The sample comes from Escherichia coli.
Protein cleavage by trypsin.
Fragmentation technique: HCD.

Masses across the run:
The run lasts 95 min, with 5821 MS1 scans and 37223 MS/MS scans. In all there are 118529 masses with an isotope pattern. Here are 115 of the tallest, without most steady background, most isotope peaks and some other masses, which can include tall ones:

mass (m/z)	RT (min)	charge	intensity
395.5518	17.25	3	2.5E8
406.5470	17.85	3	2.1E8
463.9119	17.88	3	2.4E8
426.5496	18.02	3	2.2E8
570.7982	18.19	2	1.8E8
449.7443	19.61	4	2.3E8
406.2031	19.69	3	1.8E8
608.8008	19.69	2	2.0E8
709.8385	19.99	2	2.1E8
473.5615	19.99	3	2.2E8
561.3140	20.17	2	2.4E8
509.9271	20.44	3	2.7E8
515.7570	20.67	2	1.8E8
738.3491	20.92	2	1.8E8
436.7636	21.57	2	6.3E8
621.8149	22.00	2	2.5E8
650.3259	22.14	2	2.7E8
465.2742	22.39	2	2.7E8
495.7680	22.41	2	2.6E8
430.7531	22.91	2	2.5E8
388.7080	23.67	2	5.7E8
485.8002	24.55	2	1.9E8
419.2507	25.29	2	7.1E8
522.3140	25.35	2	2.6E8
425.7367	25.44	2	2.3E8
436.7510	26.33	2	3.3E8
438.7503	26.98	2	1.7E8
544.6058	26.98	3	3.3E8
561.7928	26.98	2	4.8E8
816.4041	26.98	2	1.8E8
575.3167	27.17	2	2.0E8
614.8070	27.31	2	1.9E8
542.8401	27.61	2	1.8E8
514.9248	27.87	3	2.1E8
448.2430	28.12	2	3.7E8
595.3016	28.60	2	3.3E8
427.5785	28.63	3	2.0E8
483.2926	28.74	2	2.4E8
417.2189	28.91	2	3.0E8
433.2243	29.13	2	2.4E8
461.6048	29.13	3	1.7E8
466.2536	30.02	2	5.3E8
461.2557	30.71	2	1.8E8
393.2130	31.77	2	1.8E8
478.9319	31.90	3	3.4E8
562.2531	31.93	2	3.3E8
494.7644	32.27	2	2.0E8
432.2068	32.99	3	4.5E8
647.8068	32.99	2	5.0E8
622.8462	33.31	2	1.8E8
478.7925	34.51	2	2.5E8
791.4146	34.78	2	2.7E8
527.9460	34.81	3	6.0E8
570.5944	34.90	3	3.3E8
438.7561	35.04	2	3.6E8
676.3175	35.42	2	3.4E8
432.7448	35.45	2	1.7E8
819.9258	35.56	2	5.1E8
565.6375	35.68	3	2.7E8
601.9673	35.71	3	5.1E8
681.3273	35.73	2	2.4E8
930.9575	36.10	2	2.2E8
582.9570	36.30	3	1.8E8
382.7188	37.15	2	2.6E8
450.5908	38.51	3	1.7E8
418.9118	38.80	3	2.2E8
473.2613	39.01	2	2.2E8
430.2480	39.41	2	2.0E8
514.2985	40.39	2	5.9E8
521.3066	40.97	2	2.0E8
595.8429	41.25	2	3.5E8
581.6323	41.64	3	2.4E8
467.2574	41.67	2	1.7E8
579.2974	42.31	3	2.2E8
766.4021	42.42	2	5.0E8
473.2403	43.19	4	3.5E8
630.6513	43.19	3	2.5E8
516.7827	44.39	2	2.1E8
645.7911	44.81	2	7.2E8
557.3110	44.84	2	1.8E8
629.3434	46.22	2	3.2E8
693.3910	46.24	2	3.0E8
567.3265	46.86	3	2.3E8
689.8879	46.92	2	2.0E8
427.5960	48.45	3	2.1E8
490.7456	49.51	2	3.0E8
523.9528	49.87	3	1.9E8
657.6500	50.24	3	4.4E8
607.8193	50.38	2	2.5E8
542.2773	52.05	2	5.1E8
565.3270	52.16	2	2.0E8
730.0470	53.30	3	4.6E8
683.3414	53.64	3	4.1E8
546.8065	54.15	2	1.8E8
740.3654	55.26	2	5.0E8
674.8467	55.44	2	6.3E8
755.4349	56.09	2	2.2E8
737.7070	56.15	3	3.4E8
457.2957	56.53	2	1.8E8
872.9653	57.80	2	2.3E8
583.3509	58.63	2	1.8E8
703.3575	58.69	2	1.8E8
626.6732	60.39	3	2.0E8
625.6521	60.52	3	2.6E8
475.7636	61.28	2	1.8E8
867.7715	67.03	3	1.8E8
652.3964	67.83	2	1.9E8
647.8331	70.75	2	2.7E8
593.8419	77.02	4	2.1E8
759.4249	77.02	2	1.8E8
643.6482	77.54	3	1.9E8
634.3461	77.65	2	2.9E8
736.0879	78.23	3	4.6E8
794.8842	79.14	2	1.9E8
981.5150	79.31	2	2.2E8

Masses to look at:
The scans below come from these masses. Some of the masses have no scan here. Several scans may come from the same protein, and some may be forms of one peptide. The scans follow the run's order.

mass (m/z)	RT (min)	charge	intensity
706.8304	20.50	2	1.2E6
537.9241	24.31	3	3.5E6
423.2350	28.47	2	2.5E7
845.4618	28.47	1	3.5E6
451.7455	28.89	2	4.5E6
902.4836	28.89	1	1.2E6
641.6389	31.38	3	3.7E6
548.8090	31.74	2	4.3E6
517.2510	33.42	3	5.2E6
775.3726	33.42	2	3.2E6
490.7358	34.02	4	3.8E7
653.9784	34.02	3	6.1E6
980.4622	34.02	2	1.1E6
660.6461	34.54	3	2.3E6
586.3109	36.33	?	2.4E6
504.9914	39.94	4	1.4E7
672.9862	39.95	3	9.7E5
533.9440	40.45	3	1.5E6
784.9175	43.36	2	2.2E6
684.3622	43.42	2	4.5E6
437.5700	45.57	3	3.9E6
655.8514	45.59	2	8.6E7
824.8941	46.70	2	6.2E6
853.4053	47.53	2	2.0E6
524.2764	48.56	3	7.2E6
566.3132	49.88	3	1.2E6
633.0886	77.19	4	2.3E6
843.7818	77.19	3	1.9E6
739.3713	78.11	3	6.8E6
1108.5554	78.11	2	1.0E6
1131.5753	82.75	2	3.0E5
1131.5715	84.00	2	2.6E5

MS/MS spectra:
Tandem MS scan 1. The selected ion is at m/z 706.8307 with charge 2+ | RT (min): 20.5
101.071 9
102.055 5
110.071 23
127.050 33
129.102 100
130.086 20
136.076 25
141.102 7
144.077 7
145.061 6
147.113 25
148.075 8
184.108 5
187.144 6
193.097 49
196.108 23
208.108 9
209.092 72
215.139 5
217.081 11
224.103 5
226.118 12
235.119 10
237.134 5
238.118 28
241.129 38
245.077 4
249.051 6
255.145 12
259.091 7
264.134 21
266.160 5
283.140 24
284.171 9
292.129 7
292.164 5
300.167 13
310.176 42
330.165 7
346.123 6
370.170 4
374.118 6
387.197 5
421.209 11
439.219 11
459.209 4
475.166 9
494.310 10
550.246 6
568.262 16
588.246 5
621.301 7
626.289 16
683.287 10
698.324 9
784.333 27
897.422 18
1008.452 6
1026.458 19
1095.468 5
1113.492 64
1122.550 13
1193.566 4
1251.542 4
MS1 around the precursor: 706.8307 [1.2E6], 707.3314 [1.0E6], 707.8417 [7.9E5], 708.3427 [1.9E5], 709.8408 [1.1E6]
Proposed sequence: (+57.02)-NKSEITDEEYK (85%)
Source protein: Chaperone protein HtpG (htpG, P0A6Z5)
Peaks accounted for:
147.113: y1
310.176: y2
439.219: y3
568.262: y4
683.287: y5
784.333: y6
897.422: y7
1026.458: y8
1113.492: y9
621.301: y10++
300.167: b2
387.197: b3
129.102: y1-H2O
130.086: y1-NH3
292.164: y2-H2O
421.209: y3-H2O
550.246: y4-H2O
1008.452: y8-H2O
283.140: b2-NH3
370.170: b3-NH3
144.077: a1
698.324: prec-NH3++
330.165: int. SEI
346.123: int. TDE
374.118: int. DEE
459.209: int. EITD
475.166: int. TDEE
102.055: Imm-E
136.076: Imm-Y

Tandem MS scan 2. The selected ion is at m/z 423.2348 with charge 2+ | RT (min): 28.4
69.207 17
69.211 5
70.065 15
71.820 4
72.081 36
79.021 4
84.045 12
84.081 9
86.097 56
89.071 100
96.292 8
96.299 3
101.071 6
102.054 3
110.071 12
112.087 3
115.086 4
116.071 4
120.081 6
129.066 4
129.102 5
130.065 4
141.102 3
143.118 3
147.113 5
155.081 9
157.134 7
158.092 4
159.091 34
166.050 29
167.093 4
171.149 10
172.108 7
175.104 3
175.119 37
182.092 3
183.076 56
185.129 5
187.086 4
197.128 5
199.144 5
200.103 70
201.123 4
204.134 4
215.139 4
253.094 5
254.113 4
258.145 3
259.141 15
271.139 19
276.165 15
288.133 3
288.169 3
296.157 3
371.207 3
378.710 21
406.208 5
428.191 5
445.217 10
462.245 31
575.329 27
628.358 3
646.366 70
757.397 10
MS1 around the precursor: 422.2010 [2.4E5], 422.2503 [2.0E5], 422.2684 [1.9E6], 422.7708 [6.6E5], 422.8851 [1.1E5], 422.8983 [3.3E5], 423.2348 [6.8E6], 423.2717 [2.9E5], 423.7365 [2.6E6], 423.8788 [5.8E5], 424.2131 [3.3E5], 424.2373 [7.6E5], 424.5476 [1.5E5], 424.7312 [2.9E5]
Proposed sequence: AQALWTR (99%)
Source protein: Chaperone protein HtpG (htpG, P0A6Z5)
Peaks accounted for:
175.119: y1
276.165: y2
462.245: y3
575.329: y4
288.169: y4++
646.366: y5
200.103: b2
271.139: b3
158.092: y1-NH3
259.141: y2-NH3
445.217: y3-NH3
628.358: y5-H2O
757.397: y6-NH3
378.710: y6-H2O++
182.092: b2-H2O
183.076: b2-NH3
254.113: b3-NH3
172.108: a2
157.134: int. AL-CO
185.129: int. AL
288.133: int. WT
371.207: int. ALW
84.045: Imm-Q-NH3
86.097: Imm-L/I
101.071: Imm-Q
112.087: Imm-R-NH3
159.091: Imm-W

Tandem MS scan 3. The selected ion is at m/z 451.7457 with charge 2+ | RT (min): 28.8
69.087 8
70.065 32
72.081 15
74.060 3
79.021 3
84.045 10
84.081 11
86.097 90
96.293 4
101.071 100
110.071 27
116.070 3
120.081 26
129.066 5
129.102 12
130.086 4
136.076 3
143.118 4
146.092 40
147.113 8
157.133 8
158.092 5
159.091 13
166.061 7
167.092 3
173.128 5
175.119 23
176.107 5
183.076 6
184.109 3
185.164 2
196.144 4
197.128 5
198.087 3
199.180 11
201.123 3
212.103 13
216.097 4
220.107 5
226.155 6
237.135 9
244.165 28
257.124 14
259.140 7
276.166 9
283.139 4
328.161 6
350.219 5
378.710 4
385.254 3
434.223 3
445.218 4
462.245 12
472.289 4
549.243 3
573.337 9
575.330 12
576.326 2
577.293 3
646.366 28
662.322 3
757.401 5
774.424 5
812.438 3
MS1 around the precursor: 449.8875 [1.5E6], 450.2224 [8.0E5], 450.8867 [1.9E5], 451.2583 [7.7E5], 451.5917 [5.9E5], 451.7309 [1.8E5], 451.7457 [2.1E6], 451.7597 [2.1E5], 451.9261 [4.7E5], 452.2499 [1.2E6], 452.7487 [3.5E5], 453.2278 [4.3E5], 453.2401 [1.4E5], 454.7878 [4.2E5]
Compared with scan 2, this peptide measures about 57.02 Da heavier. The peaks in common include scan 2's y1, y2, y3, y4 and y5. Shifted by that mass: scan 2's b2 to 257.124, b3 to 328.161.
Proposed sequence: (+57.02)-AQALWTR (90%)
Source protein: Chaperone protein HtpG (htpG, P0A6Z5)
Peaks accounted for:
175.119: y1
276.166: y2
462.245: y3
575.330: y4
646.366: y5
774.424: y6
129.066: b1
257.124: b2
328.161: b3
158.092: y1-NH3
259.140: y2-NH3
445.218: y3-NH3
757.401: y6-NH3
378.710: y6-H2O++
101.071: a1
74.060: Imm-T
84.045: Imm-Q-NH3
86.097: Imm-L/I
159.091: Imm-W

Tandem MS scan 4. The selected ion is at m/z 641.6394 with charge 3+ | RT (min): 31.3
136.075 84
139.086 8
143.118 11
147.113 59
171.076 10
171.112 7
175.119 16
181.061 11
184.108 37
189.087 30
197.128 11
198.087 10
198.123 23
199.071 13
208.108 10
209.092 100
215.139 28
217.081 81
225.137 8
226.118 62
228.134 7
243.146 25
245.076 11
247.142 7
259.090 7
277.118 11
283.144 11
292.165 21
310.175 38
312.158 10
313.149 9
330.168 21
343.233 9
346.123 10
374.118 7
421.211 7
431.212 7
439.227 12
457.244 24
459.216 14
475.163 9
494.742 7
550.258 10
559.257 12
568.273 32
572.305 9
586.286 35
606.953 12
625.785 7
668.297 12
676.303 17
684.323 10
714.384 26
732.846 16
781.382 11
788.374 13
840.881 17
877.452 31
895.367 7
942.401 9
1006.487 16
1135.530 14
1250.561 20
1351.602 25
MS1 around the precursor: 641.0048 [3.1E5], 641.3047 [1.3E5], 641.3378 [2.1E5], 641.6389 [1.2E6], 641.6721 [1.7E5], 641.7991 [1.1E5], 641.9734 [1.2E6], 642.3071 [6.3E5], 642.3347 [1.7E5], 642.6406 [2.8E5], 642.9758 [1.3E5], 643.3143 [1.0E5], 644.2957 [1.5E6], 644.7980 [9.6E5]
Proposed sequence: NKSEITDEEYKEFYK (99%)
Source protein: Chaperone protein HtpG (htpG, P0A6Z5)
Peaks accounted for:
147.113: y1
310.175: y2
457.244: y3
586.286: y4
714.384: y5
877.452: y6
439.227: y6++
1006.487: y7
1135.530: y8
568.273: y8++
1250.561: y9
625.785: y9++
1351.602: y10
676.303: y10++
732.846: y11++
840.881: y13++
243.146: b2
459.216: b4
572.305: b5
788.374: b7
292.165: y2-H2O
494.742: y7-H2O++
559.257: y8-H2O++
225.137: b2-H2O
226.118: b2-NH3
313.149: b3-NH3
189.087: int. SE-CO
197.128: int. IT-H2O
199.071: int. SE-H2O
215.139: int. IT
217.081: int. SE
245.076: int. DE
259.090: int. EE
277.118: int. EF
312.158: int. SEI-H2O
330.168: int. SEI
346.123: int. TDE
374.118: int. DEE
421.211: int. EYK
431.212: int. SEIT
136.075: Imm-Y

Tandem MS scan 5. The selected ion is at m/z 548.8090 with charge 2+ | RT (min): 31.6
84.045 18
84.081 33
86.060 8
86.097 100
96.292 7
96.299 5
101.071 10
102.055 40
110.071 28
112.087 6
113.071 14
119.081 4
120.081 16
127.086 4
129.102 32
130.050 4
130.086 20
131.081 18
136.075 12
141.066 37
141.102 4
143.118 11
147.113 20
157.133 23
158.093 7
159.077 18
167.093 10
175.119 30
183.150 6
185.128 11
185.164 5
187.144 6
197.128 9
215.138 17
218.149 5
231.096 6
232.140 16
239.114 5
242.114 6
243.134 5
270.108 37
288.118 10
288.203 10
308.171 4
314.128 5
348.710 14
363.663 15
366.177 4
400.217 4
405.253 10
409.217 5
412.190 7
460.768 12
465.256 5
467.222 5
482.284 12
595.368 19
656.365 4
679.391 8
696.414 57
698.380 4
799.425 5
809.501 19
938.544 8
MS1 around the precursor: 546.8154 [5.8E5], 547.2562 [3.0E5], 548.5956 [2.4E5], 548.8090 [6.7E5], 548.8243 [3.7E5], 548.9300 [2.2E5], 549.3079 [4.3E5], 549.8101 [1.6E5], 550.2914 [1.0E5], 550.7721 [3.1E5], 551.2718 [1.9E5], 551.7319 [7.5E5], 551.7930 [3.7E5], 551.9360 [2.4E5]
Proposed sequence: GTEITLH(+57.02)LR (90%)
Source protein: Chaperone protein HtpG (htpG, P0A6Z5)
Peaks accounted for:
175.119: y1
288.203: y2
482.284: y3
595.368: y4
696.414: y5
348.710: y5++
809.501: y6
405.253: y6++
938.544: y7
159.077: b2
288.118: b3
158.093: y1-NH3
465.256: y3-NH3
679.391: y5-NH3
460.768: y7-H2O++
141.066: b2-H2O
270.108: b3-H2O
131.081: a2
187.144: int. IT-CO
197.128: int. IT-H2O
215.138: int. IT
231.096: int. TE
243.134: int. EI
308.171: int. LH(+57.02)
409.217: int. TLH(+57.02)
84.045: Imm-E-H2O
86.097: Imm-L/I
102.055: Imm-E
110.071: Imm-H
112.087: Imm-R-NH3

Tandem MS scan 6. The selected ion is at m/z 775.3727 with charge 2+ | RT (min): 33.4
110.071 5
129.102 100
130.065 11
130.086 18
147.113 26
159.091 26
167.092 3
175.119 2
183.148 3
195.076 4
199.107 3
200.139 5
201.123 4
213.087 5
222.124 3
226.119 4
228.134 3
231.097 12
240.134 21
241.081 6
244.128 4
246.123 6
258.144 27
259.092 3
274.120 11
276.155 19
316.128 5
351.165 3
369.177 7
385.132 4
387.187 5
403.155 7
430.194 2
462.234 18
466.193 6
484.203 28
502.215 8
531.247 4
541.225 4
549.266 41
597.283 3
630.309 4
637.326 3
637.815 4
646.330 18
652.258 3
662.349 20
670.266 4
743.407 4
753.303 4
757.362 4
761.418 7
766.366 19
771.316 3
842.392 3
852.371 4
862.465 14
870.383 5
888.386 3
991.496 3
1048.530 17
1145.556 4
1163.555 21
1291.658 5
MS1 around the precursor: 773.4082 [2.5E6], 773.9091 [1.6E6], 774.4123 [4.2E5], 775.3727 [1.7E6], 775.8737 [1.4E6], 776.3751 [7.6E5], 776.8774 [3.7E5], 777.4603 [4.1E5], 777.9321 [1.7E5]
Proposed sequence: EEKDGETVISWEK (99%)
Source protein: Chaperone protein HtpG (htpG, P0A6Z5)
Peaks accounted for:
147.113: y1
276.155: y2
462.234: y3
549.266: y4
662.349: y5
761.418: y6
862.465: y7
1048.530: y9
1163.555: y10
1291.658: y11
646.330: y11++
259.092: b2
387.187: b3
502.215: b4
888.386: b8
129.102: y1-H2O
130.086: y1-NH3
258.144: y2-H2O
743.407: y6-H2O
1145.556: y10-H2O
637.326: y11-H2O++
637.815: y11-NH3++
241.081: b2-H2O
369.177: b3-H2O
484.203: b4-H2O
541.225: b5-H2O
670.266: b6-H2O
771.316: b7-H2O
870.383: b8-H2O
231.097: a2
766.366: prec-H2O++
201.123: int. TV
244.128: int. KD
246.123: int. SW-CO
274.120: int. SW
316.128: int. WE
430.194: int. EKDG
159.091: Imm-W

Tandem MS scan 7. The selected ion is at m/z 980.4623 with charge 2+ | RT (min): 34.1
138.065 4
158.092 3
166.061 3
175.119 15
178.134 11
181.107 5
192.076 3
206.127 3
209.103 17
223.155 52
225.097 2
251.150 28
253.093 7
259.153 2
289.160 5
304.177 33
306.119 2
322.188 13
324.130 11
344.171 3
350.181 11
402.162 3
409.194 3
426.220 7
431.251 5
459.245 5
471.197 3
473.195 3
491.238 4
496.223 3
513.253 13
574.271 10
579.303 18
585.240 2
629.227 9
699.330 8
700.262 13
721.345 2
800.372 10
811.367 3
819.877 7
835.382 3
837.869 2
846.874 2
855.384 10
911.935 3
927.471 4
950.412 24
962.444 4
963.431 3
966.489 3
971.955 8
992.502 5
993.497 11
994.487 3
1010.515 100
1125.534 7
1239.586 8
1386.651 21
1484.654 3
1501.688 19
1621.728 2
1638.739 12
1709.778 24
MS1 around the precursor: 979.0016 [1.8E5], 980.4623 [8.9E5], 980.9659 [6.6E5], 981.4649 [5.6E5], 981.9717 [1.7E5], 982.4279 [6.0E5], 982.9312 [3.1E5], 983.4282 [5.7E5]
Proposed sequence: HIAHDFNDPLTWSHNR (99%)
Source protein: Chaperone protein HtpG (htpG, P0A6Z5)
Peaks accounted for:
175.119: y1
289.160: y2
426.220: y3
513.253: y4
699.330: y5
800.372: y6
1010.515: y8
1125.534: y9
1239.586: y10
1386.651: y11
1501.688: y12
1638.739: y13
819.877: y13++
1709.778: y14
855.384: y14++
911.935: y15++
251.150: b2
322.188: b3
459.245: b4
574.271: b5
721.345: b6
835.382: b7
950.412: b8
158.092: y1-NH3
409.194: y3-NH3
496.223: y4-NH3
992.502: y8-H2O
993.497: y8-NH3
1484.654: y12-NH3
1621.728: y13-NH3
811.367: y13-NH3++
846.874: y14-NH3++
304.177: b3-H2O
223.155: a2
431.251: a4
971.955: prec-NH3++
181.107: int. AH-CO
209.103: int. AH
225.097: int. SH
253.093: int. HD
324.130: int. AHD
471.197: int. AHDF

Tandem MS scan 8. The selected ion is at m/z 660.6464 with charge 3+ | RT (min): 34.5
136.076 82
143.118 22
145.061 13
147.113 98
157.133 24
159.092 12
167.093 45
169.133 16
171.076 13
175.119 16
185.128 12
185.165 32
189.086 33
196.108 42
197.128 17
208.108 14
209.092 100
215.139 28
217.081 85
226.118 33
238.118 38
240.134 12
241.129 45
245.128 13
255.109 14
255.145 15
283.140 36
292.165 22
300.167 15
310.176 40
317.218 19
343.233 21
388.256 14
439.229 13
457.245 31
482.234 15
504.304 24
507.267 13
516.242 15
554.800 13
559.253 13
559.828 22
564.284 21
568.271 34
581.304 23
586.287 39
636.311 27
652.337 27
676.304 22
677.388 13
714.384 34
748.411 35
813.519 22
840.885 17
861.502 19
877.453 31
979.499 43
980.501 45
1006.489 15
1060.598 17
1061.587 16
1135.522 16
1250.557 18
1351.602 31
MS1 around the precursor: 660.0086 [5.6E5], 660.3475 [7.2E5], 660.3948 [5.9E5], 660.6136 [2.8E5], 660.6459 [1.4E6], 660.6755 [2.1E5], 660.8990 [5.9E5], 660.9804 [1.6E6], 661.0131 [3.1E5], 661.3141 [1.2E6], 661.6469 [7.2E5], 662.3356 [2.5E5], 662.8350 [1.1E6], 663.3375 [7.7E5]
Compared with scan 4, this peptide measures about 57.02 Da heavier. Recurring here: scan 4's y6++, y7, y8, y8++, y9, y10, y10++ and y13++. Moved by the same mass: that scan's b2 to 300.167, b4 to 516.242.
Proposed sequence: (+57.02)-NKSEITDEEYKEFYK (60%); or NK(+57.02)SEITDEEYKEFYK (10%)
Source protein: Chaperone protein HtpG (htpG, P0A6Z5), if the peptide is right
Fragments explained for the leading candidate:
147.113: y1
310.176: y2
457.245: y3
586.287: y4
714.384: y5
877.453: y6
439.229: y6++
1006.489: y7
1135.522: y8
568.271: y8++
1250.557: y9
1351.602: y10
676.304: y10++
840.885: y13++
300.167: b2
516.242: b4
292.165: y2-H2O
283.140: b2-NH3
136.076: Imm-Y

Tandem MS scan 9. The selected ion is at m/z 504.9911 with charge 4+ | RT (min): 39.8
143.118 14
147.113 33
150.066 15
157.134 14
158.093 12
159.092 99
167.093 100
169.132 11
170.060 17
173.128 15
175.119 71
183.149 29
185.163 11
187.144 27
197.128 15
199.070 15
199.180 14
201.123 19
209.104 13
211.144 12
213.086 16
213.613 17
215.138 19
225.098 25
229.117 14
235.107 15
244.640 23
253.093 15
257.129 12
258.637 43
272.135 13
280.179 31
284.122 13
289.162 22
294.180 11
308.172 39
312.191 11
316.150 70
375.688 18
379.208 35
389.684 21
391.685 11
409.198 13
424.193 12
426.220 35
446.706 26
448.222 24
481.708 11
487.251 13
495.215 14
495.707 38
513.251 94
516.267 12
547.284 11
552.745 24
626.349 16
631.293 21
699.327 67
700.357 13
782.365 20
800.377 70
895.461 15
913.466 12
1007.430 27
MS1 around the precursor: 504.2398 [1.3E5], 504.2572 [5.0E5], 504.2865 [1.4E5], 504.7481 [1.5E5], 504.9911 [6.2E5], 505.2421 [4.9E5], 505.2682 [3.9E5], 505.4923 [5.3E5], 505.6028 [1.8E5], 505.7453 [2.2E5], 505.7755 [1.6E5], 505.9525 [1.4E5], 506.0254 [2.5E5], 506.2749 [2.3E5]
Compared with scan 7, the neutral mass is about 57.03 Da heavier. Recurring here: scan 7's y1, y2, y3, y4, y5 and y6. Shifted by that mass: that scan's b2 to 308.172, b3 to 379.208, b4 to 516.267, b5 to 631.293, b8 to 1007.430.
Proposed sequence: (+57.02)-HIAHDFNDPLTWSHNR (65%); or H(+57.02)IAHDFNDPLTWSHNR (10%)
Source protein: Chaperone protein HtpG (htpG, P0A6Z5), if the peptide is right
Fragments explained for the leading candidate:
175.119: y1
289.162: y2
426.220: y3
213.613: y3++
513.251: y4
257.129: y4++
699.327: y5
800.377: y6
913.466: y7
308.172: b2
379.208: b3
516.267: b4
258.637: b4++
631.293: b5
316.150: b5++
389.684: b6++
446.706: b7++
1007.430: b8
552.745: b9++
158.093: y1-NH3
272.135: y2-NH3
409.198: y3-NH3
782.365: y6-H2O
391.685: y6-H2O++
495.215: b8-H2O++
495.707: b8-NH3++
167.093: a1
280.179: a2
183.149: int. PL-CO
187.144: int. LT-CO
197.128: int. LT-H2O
209.104: int. AH
211.144: int. PL
213.086: int. DP
215.138: int. LT
225.098: int. SH
253.093: int. HD
294.180: int. PLT-H2O
312.191: int. PLT
159.092: Imm-W

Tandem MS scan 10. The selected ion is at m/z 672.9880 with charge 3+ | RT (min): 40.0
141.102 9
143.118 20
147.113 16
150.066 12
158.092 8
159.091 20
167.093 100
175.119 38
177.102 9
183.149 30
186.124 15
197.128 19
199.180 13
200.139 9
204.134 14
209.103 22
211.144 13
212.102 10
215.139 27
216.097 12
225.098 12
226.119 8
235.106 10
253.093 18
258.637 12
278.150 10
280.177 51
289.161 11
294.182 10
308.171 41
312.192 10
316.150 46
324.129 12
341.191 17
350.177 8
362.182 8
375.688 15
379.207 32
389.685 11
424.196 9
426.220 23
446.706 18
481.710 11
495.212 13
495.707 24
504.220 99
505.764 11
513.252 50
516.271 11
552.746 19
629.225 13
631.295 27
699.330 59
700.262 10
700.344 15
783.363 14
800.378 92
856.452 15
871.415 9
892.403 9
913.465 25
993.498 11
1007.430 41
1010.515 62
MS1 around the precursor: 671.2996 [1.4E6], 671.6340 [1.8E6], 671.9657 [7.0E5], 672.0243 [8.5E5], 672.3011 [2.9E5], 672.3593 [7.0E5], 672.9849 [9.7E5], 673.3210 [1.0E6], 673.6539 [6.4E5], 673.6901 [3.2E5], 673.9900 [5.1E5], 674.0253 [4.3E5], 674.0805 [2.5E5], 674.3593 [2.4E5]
Compared with scan 7, the neutral mass is about 57.03 Da heavier. Recurring here: that scan's y1, y2, y3, y4, y5, y6 and y8. Moved by the same mass: that scan's b4 to 516.271, b5 to 631.295, b7 to 892.403, b8 to 1007.430.
Proposed sequence: (+57.02)-HIAHDFNDPLTWSHNR (50%); or H(+57.02)IAHDFNDPLTWSHNR (20%)
Source protein: Chaperone protein HtpG (htpG, P0A6Z5), if the peptide is right
Fragments explained for the leading candidate:
175.119: y1
289.161: y2
426.220: y3
513.252: y4
699.330: y5
800.378: y6
913.465: y7
1010.515: y8
505.764: y8++
308.171: b2
379.207: b3
516.271: b4
258.637: b4++
631.295: b5
316.150: b5++
389.685: b6++
892.403: b7
446.706: b7++
1007.430: b8
504.220: b8++
552.746: b9++
158.092: y1-NH3
993.498: y8-NH3
495.212: b8-H2O++
495.707: b8-NH3++
167.093: a1
280.177: a2
183.149: int. PL-CO
197.128: int. LT-H2O
209.103: int. AH
211.144: int. PL
215.139: int. LT
225.098: int. SH
253.093: int. HD
294.182: int. PLT-H2O
312.192: int. PLT
324.129: int. AHD
159.091: Imm-W

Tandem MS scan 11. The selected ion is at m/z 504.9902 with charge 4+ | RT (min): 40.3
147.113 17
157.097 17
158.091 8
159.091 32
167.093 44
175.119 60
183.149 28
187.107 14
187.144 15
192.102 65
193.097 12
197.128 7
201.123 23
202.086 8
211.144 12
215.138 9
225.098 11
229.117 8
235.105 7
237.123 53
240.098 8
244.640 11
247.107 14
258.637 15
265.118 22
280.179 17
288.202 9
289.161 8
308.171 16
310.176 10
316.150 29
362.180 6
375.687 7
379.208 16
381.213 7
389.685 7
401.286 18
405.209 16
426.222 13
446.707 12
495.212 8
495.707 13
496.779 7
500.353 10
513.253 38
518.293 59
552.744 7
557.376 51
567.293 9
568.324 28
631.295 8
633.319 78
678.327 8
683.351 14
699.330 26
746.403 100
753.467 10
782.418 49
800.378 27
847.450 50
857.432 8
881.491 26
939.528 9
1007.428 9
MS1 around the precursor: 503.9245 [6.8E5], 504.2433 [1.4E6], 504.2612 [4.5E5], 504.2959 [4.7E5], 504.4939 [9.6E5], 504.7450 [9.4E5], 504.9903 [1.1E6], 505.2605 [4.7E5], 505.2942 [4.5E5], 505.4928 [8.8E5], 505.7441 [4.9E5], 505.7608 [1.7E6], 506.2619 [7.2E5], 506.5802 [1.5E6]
Proposed sequence: (+57.02)-HIAHDFNDPLTWSHNR (50%); or H(+57.02)IAHDFNDPLTWSHNR (25%)
Source protein: Chaperone protein HtpG (htpG, P0A6Z5), if the peptide is right
Fragments explained for the leading candidate:
175.119: y1
289.161: y2
426.222: y3
513.253: y4
699.330: y5
800.378: y6
308.171: b2
379.208: b3
258.637: b4++
631.295: b5
316.150: b5++
389.685: b6++
446.707: b7++
1007.428: b8
552.744: b9++
158.091: y1-NH3
495.212: b8-H2O++
495.707: b8-NH3++
167.093: a1
280.179: a2
159.091: Imm-W

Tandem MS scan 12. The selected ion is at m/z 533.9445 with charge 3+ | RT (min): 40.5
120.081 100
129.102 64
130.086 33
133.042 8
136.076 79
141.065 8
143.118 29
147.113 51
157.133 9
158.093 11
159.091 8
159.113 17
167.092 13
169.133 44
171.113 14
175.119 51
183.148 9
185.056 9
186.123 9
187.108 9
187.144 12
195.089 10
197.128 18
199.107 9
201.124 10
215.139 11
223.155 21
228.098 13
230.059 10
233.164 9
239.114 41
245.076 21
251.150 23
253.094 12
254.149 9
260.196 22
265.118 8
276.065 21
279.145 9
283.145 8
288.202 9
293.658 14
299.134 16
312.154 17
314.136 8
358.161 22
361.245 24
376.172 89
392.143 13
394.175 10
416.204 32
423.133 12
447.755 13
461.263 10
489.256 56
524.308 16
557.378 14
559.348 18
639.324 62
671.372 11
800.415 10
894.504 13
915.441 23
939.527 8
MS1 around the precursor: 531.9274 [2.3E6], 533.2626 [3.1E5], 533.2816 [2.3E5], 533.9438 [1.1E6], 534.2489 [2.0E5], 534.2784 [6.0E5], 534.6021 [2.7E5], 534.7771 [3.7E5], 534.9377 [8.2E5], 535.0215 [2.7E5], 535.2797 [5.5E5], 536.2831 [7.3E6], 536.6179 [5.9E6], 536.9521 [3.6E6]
Proposed sequence: THHIPVDEFYTLK (99%)
Source protein: Phosphatidylglycerophosphatase B (pgpB, P0A925)
Peaks accounted for:
147.113: y1
260.196: y2
361.245: y3
524.308: y4
671.372: y5
915.441: y7
239.114: b2
376.172: b3
489.256: b4
293.658: b5++
129.102: y1-H2O
130.086: y1-NH3
358.161: b3-H2O
461.263: a4
800.415: prec++
169.133: int. PV-CO
187.144: int. TL-CO
197.128: int. PV
215.139: int. TL
223.155: int. HI-CO
245.076: int. DE
251.150: int. HI
265.118: int. YT
312.154: int. PVD
392.143: int. DEF
120.081: Imm-F
136.076: Imm-Y

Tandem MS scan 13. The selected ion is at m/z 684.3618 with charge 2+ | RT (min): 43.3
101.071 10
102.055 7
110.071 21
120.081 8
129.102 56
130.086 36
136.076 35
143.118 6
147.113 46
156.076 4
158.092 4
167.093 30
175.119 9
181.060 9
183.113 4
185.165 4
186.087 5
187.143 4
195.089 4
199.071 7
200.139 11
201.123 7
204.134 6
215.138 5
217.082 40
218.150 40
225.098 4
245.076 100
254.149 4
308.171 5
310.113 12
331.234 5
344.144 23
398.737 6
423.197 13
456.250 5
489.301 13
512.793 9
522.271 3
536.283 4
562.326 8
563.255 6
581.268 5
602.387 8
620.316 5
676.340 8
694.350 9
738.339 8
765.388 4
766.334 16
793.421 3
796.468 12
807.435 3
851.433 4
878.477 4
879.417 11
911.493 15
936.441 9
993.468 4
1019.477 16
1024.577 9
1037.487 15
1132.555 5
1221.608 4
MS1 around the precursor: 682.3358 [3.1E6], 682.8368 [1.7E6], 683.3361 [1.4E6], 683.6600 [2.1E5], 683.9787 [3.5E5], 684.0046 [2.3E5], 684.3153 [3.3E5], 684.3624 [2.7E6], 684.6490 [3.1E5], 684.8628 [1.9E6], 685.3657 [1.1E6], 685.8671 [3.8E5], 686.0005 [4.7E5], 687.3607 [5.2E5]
Proposed sequence: DEVIDH(+57.02)LGTIAK (75%)
Source protein: Chaperone protein HtpG (htpG, P0A6Z5), if the peptide is right
Peaks accounted for:
147.113: y1
218.150: y2
331.234: y3
489.301: y5
602.387: y6
796.468: y7
398.737: y7++
911.493: y8
456.250: y8++
1024.577: y9
512.793: y9++
562.326: y10++
245.076: b2
344.144: b3
766.334: b6
879.417: b7
936.441: b8
1037.487: b9
1221.608: b11
129.102: y1-H2O
130.086: y1-NH3
200.139: y2-H2O
201.123: y2-NH3
1019.477: b9-H2O
1132.555: b10-H2O
217.082: a2
738.339: a6
187.143: int. TI-CO
215.138: int. TI
308.171: int. H(+57.02)L
310.113: int. DH(+57.02)
423.197: int. IDH(+57.02)
536.283: int. IDH(+57.02)L
102.055: Imm-E
110.071: Imm-H

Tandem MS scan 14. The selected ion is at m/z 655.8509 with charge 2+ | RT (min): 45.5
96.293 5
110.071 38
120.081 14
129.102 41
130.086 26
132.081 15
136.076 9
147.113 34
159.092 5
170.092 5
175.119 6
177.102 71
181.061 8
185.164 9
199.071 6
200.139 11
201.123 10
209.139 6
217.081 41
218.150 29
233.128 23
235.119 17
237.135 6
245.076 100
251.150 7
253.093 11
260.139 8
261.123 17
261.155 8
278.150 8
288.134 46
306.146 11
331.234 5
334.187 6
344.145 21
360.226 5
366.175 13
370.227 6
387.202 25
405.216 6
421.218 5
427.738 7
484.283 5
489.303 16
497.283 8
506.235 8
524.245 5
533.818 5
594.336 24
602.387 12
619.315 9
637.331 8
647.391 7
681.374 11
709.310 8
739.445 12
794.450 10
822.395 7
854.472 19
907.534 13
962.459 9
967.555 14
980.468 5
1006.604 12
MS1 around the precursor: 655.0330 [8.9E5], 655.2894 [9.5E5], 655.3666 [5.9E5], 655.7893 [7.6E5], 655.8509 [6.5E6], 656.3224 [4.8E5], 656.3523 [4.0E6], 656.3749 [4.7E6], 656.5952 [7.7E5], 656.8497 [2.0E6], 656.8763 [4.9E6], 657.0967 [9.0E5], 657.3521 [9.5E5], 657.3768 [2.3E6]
Proposed sequence: DEVIDHLGTIAK (99%)
Source protein: Chaperone protein HtpG (htpG, P0A6Z5)
Peaks accounted for:
147.113: y1
218.150: y2
331.234: y3
489.303: y5
602.387: y6
739.445: y7
370.227: y7++
854.472: y8
427.738: y8++
967.555: y9
484.283: y9++
533.818: y10++
245.076: b2
344.145: b3
709.310: b6
822.395: b7
980.468: b9
129.102: y1-H2O
130.086: y1-NH3
200.139: y2-H2O
201.123: y2-NH3
962.459: b9-H2O
217.081: a2
251.150: int. HL
253.093: int. DH
366.175: int. IDH
110.071: Imm-H

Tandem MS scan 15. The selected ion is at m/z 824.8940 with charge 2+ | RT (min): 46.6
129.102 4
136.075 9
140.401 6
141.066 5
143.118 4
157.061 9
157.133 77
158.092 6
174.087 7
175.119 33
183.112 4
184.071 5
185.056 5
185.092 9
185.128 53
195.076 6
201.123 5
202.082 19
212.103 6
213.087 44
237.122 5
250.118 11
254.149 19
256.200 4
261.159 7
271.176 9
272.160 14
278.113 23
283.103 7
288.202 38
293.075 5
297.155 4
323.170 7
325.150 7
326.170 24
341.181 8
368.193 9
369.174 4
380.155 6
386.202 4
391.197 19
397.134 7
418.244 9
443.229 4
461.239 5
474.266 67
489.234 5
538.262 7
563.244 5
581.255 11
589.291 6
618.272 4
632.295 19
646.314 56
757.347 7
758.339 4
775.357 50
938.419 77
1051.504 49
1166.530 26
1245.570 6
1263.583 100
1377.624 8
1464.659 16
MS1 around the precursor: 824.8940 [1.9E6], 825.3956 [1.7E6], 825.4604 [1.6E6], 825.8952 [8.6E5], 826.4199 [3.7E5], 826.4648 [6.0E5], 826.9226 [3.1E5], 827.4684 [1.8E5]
Proposed sequence: ALSNPDLYEGDGELR (99%)
Source protein: Chaperone protein HtpG (htpG, P0A6Z5)
Peaks accounted for:
175.119: y1
288.202: y2
474.266: y4
589.291: y5
646.314: y6
775.357: y7
938.419: y8
1051.504: y9
1166.530: y10
1263.583: y11
632.295: y11++
1377.624: y12
1464.659: y13
185.128: b2
272.160: b3
386.202: b4
158.092: y1-NH3
271.176: y2-NH3
757.347: y7-H2O
1245.570: y11-H2O
254.149: b3-H2O
368.193: b4-H2O
369.174: b4-NH3
581.255: b6-NH3
157.133: a2
174.087: int. SN-CO
183.112: int. LS-H2O
184.071: int. SN-H2O
185.092: int. PD-CO
201.123: int. LS
202.082: int. SN
212.103: int. NP
213.087: int. PD
326.170: int. PDL
489.234: int. PDLY
618.272: int. PDLYE
136.075: Imm-Y

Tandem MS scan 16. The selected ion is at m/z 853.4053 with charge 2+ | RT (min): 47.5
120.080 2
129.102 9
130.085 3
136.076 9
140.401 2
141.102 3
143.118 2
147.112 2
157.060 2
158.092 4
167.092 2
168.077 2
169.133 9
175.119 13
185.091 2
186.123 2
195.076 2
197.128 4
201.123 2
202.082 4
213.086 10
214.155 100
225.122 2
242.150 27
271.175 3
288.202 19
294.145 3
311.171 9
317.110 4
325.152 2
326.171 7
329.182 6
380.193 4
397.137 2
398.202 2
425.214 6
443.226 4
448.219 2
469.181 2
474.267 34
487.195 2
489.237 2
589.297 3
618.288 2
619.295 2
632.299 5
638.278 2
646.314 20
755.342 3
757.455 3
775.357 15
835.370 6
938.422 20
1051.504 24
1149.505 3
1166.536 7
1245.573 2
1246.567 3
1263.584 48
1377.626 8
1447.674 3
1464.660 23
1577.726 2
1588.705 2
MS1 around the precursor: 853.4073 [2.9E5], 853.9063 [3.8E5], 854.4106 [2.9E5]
Against scan 15, the neutral mass is about 57.02 Da heavier. Shared peaks include that scan's y7, y8, y9, y10, y11, y11++, y12 and y13. Moved by the same mass: that scan's b2 to 242.150, b3 to 329.182, b4 to 443.226.
Proposed sequence: (+57.02)-ALSNPDLYEGDGELR (65%)
Source protein: Chaperone protein HtpG (htpG, P0A6Z5), if the peptide is right
Peaks accounted for:
175.119: y1
288.202: y2
474.267: y4
589.297: y5
646.314: y6
775.357: y7
938.422: y8
1051.504: y9
1166.536: y10
1263.584: y11
632.299: y11++
1377.626: y12
1464.660: y13
242.150: b2
329.182: b3
443.226: b4
158.092: y1-NH3
271.175: y2-NH3
1149.505: y10-NH3
1245.573: y11-H2O
1246.567: y11-NH3
311.171: b3-H2O
425.214: b4-H2O
638.278: b6-NH3
214.155: a2
185.091: int. PD-CO
201.123: int. LS
202.082: int. SN
213.086: int. PD
326.171: int. PDL
489.237: int. PDLY
136.076: Imm-Y

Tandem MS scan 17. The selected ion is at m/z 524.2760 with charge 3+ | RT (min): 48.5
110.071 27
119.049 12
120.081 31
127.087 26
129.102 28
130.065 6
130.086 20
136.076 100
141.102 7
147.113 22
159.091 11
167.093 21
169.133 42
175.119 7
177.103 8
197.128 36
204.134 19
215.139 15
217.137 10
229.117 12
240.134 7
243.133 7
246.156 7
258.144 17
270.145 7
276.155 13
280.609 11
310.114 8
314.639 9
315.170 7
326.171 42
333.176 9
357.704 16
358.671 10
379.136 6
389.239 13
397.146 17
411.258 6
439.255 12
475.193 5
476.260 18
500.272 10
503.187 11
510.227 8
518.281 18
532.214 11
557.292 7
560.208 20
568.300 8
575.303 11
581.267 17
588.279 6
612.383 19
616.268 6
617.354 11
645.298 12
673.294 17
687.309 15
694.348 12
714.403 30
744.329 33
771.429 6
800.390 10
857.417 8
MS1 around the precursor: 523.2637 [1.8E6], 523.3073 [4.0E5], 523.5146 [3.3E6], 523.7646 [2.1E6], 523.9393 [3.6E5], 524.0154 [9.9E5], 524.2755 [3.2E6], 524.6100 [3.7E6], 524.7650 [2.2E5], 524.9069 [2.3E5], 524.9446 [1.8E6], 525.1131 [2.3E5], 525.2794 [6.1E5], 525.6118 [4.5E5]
Proposed sequence: (+57.02)-YSDHIALPVEIEK (60%); or YSDH(+57.02)IALPVEIEK (10%)
Source protein: Chaperone protein HtpG (htpG, P0A6Z5), if the peptide is right
Fragments explained for the leading candidate:
147.113: y1
276.155: y2
389.239: y3
518.281: y4
617.354: y5
714.403: y6
357.704: y6++
560.208: b4
280.609: b4++
673.294: b5
744.329: b6
857.417: b7
129.102: y1-H2O
130.086: y1-NH3
258.144: y2-H2O
500.272: y4-H2O
532.214: a4
645.298: a5
326.171: int. PVE
439.255: int. LPVE
568.300: int. PVEIE
110.071: Imm-H
136.076: Imm-Y

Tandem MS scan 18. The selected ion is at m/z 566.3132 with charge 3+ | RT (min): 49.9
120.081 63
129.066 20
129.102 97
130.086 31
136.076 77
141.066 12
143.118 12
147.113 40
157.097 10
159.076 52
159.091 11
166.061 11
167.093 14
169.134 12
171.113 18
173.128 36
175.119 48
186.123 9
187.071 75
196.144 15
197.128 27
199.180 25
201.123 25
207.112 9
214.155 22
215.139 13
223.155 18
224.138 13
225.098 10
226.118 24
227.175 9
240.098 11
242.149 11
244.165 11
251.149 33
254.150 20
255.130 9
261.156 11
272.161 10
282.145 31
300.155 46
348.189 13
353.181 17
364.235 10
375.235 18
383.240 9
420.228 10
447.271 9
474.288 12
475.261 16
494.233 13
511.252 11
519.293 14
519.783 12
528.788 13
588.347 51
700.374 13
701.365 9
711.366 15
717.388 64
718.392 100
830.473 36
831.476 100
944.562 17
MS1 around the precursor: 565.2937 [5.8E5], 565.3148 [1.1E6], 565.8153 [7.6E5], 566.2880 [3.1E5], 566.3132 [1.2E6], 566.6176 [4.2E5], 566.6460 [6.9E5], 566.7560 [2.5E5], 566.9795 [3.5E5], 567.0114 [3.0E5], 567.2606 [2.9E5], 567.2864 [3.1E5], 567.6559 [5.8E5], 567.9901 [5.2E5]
Proposed sequence: QLLHLMIHSLYSNK (90%)
Source protein: Chaperone protein HtpG (htpG, P0A6Z5)
Peaks accounted for:
147.113: y1
261.156: y2
348.189: y3
511.252: y4
711.366: y6
242.149: b2
129.102: y1-H2O
130.086: y1-NH3
224.138: b2-H2O
475.261: b4-NH3
588.347: b5-NH3
528.788: b9-NH3++
214.155: a2
364.235: int. LLH
136.076: Imm-Y
Probably mixed in: DALLENVTVR (2+, m/z 565.31): y1 175.119, b2 187.071, b3 300.155, y3 375.235, y6 717.388, y7 830.473

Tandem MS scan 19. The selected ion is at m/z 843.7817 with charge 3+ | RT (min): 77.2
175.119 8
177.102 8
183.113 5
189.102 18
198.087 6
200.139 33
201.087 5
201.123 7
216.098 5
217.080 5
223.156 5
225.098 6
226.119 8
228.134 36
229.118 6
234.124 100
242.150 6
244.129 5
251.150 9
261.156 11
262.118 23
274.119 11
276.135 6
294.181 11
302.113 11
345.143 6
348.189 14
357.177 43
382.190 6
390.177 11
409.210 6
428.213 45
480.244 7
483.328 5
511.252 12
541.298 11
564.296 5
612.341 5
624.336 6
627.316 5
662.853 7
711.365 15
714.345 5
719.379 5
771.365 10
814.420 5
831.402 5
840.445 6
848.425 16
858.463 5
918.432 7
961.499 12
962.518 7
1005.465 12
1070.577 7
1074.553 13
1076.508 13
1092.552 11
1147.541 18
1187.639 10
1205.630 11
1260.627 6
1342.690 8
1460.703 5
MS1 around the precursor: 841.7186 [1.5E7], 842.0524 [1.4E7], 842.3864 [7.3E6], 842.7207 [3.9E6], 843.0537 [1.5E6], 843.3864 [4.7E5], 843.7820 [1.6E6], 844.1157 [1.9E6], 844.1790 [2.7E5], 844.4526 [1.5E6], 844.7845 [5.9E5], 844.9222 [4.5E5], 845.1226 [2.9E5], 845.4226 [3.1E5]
Compared with scan 18, this peptide measures about 832.41 Da heavier. The peaks in common include that scan's y2, y3, y4 and y6. Shifted by that mass: scan 18's b2 to 1074.553 (b9 here).
Proposed sequence: (+57.02)-GFQSEVKQLLHLMIHSLYSNK (70%)
Source protein: Chaperone protein HtpG (htpG, P0A6Z5), if the peptide is right
Peaks accounted for:
261.156: y2
348.189: y3
511.252: y4
624.336: y5
711.365: y6
848.425: y7
961.499: y8
1092.552: y9
1205.630: y10
1342.690: y11
1070.577: y18++
262.118: b2
390.177: b3
1074.553: b9
1187.639: b10
662.853: b11++
244.129: y2-NH3
831.402: y7-NH3
719.379: y12-H2O++
840.445: y14-NH3++
234.124: a2
183.113: int. SL-H2O
198.087: int. QS-H2O
201.123: int. SL
216.098: int. QS
217.080: int. SE
223.156: int. LH-CO
225.098: int. HS
229.118: int. EV
242.150: int. QL
251.150: int. LH
276.135: int. FQ
345.143: int. QSE
382.190: int. HLM
483.328: int. KQLL

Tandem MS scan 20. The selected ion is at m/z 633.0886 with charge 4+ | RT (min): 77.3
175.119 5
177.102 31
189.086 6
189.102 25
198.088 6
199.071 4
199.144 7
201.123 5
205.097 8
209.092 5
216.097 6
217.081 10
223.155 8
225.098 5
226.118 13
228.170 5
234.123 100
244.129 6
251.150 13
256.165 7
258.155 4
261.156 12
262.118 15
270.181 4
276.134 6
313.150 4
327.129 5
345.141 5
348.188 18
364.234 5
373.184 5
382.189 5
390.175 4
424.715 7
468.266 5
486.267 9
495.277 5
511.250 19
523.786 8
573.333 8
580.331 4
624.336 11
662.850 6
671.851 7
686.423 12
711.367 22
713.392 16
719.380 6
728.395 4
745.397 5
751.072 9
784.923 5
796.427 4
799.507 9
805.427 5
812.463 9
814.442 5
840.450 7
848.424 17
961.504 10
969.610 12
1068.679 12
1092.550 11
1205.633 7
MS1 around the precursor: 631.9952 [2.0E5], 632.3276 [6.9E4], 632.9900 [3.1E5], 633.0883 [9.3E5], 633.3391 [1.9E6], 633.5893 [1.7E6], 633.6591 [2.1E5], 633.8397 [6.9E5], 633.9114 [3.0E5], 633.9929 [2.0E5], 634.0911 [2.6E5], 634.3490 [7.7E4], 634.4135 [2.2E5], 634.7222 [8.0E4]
Relative to scan 18, the neutral mass is about 832.41 Da heavier. The peaks in common include that scan's y2, y3, y4 and y6.
Proposed sequence: (+57.02)-GFQSEVKQLLHLMIHSLYSNK (70%)
Source protein: Chaperone protein HtpG (htpG, P0A6Z5), if the peptide is right
Peaks accounted for:
261.156: y2
348.188: y3
511.250: y4
624.336: y5
711.367: y6
848.424: y7
424.715: y7++
961.504: y8
1092.550: y9
1205.633: y10
671.851: y11++
728.395: y12++
262.118: b2
390.175: b3
662.850: b11++
784.923: b13++
244.129: y2-NH3
719.380: y12-H2O++
840.450: y14-NH3++
234.123: a2
189.086: int. SE-CO
198.088: int. QS-H2O
199.071: int. SE-H2O
201.123: int. SL
216.097: int. QS
217.081: int. SE
223.155: int. LH-CO
225.098: int. HS
228.170: int. VK
251.150: int. LH
276.134: int. FQ
327.129: int. QSE-H2O
345.141: int. QSE
364.234: int. LLH
382.189: int. HLM
495.277: int. LHLM

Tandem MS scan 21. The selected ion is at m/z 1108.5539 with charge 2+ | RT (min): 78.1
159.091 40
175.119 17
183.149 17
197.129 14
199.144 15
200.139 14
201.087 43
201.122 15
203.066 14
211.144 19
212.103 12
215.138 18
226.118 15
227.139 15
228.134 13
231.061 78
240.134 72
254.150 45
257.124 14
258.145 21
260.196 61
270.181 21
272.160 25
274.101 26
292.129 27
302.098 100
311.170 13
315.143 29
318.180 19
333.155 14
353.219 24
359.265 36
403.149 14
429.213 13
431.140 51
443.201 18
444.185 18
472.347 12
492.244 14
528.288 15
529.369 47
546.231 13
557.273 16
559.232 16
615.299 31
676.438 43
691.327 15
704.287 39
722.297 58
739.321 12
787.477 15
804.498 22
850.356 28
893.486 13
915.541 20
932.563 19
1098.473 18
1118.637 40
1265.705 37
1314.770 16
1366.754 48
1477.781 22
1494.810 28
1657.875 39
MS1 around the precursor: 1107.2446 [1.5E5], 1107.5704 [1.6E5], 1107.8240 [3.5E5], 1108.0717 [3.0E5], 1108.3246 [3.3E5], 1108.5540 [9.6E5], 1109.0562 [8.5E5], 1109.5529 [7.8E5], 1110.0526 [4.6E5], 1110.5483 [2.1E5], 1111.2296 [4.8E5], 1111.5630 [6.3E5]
Proposed sequence: DDAEKYQTFWQQFGLVLK (99%)
Source protein: Chaperone protein HtpG (htpG, P0A6Z5)
Peaks accounted for:
260.196: y2
359.265: y3
472.347: y4
529.369: y5
676.438: y6
804.498: y7
932.563: y8
1118.637: y9
1265.705: y10
1366.754: y11
1494.810: y12
1657.875: y13
893.486: y14++
231.061: b2
302.098: b3
431.140: b4
559.232: b5
722.297: b6
850.356: b7
1098.473: b9
787.477: y7-NH3
1477.781: y12-NH3
704.287: b6-H2O
203.066: a2
274.101: a3
201.087: int. AE
240.134: int. EK-H2O
257.124: int. QQ
258.145: int. EK
270.181: int. GLV
292.129: int. YQ
315.143: int. WQ
318.180: int. FGL
333.155: int. QFG
443.201: int. WQQ
492.244: int. AEKY
159.091: Imm-W

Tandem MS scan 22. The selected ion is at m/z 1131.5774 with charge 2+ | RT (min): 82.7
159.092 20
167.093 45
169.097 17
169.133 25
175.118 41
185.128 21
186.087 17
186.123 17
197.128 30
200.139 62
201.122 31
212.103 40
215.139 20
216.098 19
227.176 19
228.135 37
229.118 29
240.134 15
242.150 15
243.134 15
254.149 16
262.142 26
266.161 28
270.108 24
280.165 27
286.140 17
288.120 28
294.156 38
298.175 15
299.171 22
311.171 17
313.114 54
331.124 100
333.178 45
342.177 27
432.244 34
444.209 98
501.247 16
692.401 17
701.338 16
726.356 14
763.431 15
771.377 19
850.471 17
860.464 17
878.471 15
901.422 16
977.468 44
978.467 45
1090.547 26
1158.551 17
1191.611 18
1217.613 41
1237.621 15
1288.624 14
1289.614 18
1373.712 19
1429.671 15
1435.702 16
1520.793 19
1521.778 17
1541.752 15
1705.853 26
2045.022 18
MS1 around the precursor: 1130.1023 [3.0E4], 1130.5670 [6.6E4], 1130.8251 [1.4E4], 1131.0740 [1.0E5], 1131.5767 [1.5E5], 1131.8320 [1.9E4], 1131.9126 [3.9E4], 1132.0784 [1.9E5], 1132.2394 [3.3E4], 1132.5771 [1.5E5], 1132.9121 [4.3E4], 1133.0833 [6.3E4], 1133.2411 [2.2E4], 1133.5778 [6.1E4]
Proposed sequence: DSQLIGQFGVGFYSAFIVADK (99%)
Source protein: Chaperone protein HtpG (htpG, P0A6Z5)
Peaks accounted for:
262.142: y2
333.178: y3
432.244: y4
692.401: y6
763.431: y7
850.471: y8
1217.613: y11
1373.712: y13
1520.793: y14
1705.853: y16
331.124: b3
444.209: b4
313.114: b3-H2O
286.140: int. VAD
299.171: int. IGQ

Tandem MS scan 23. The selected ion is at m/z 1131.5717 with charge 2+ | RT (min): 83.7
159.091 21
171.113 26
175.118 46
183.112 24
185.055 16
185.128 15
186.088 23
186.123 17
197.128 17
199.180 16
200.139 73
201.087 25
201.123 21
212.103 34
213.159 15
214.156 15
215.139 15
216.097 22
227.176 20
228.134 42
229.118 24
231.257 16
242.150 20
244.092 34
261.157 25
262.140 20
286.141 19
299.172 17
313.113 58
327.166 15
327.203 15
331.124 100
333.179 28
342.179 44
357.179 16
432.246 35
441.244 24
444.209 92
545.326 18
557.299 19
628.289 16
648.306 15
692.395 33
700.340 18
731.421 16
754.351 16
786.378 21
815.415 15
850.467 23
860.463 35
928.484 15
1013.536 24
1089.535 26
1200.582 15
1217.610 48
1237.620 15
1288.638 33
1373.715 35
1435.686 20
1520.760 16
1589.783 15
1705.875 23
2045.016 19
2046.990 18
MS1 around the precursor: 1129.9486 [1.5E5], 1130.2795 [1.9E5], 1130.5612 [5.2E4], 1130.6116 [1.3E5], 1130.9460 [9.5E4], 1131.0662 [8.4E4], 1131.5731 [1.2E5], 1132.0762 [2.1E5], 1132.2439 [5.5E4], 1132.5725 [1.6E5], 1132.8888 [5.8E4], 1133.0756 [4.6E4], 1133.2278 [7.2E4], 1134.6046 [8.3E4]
The same precursor as scan 22. Shared peaks include that scan's y2, y3, y4, y6, y8, y11, y13 and y16.
Proposed sequence: DSQLIGQFGVGFYSAFIVADK (99%)
Source protein: Chaperone protein HtpG (htpG, P0A6Z5)
Peaks accounted for:
262.140: y2
333.179: y3
432.246: y4
545.326: y5
692.395: y6
850.467: y8
1013.536: y9
1217.610: y11
1373.715: y13
1520.760: y14
1705.875: y16
331.124: b3
444.209: b4
557.299: b5
1200.582: y11-NH3
185.055: b2-H2O
313.113: b3-H2O
286.141: int. VAD
299.172: int. IGQ

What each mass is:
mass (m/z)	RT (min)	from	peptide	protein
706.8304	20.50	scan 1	(+57.02)-NKSEITDEEYK	htpG
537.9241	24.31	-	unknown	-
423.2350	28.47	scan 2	AQALWTR	htpG
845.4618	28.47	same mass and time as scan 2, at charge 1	AQALWTR	htpG
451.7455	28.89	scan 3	(+57.02)-AQALWTR	htpG
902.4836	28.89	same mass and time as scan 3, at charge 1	(+57.02)-AQALWTR	htpG
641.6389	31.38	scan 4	NKSEITDEEYKEFYK	htpG
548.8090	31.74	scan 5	GTEITLH(+57.02)LR	htpG
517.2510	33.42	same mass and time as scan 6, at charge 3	EEKDGETVISWEK	htpG
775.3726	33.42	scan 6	EEKDGETVISWEK	htpG
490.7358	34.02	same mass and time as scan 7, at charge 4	HIAHDFNDPLTWSHNR	htpG
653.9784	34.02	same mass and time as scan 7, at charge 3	HIAHDFNDPLTWSHNR	htpG
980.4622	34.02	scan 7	HIAHDFNDPLTWSHNR	htpG
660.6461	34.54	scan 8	(+57.02)-NKSEITDEEYKEFYK (uncertain)	htpG, if the peptide is right
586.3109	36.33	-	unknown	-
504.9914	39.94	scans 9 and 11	(+57.02)-HIAHDFNDPLTWSHNR (uncertain)	htpG, if the peptide is right
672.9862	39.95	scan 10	(+57.02)-HIAHDFNDPLTWSHNR (uncertain)	htpG, if the peptide is right
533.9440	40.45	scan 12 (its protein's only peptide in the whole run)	THHIPVDEFYTLK	pgpB (rests on one peptide)
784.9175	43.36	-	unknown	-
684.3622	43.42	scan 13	DEVIDH(+57.02)LGTIAK (uncertain)	htpG, if the peptide is right
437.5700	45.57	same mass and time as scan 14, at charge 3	DEVIDHLGTIAK	htpG
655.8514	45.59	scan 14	DEVIDHLGTIAK	htpG
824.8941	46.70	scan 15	ALSNPDLYEGDGELR	htpG
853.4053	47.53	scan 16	(+57.02)-ALSNPDLYEGDGELR (uncertain)	htpG, if the peptide is right
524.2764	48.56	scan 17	(+57.02)-YSDHIALPVEIEK (uncertain)	htpG, if the peptide is right
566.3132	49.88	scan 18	QLLHLMIHSLYSNK	htpG
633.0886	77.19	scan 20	(+57.02)-GFQSEVKQLLHLMIHSLYSNK (uncertain)	htpG, if the peptide is right
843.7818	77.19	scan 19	(+57.02)-GFQSEVKQLLHLMIHSLYSNK (uncertain)	htpG, if the peptide is right
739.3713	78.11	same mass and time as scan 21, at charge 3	DDAEKYQTFWQQFGLVLK	htpG
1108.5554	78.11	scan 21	DDAEKYQTFWQQFGLVLK	htpG
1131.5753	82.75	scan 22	DSQLIGQFGVGFYSAFIVADK	htpG
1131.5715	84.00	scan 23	DSQLIGQFGVGFYSAFIVADK	htpG

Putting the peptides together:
- Scans 1, 2, 3, 4, 5, 6, 7, 14, 15, 18, 21, 22 and 23: 11 peptides of Chaperone protein HtpG (htpG, P0A6Z5). These scans cover residues 15-28, 50-64, 88-99, 116-136, 173-181, 214-226, 230-267 and 366-383 of its 624 residues. Scans 8, 9, 10, 11, 13, 16, 17, 19 and 20 may belong here too.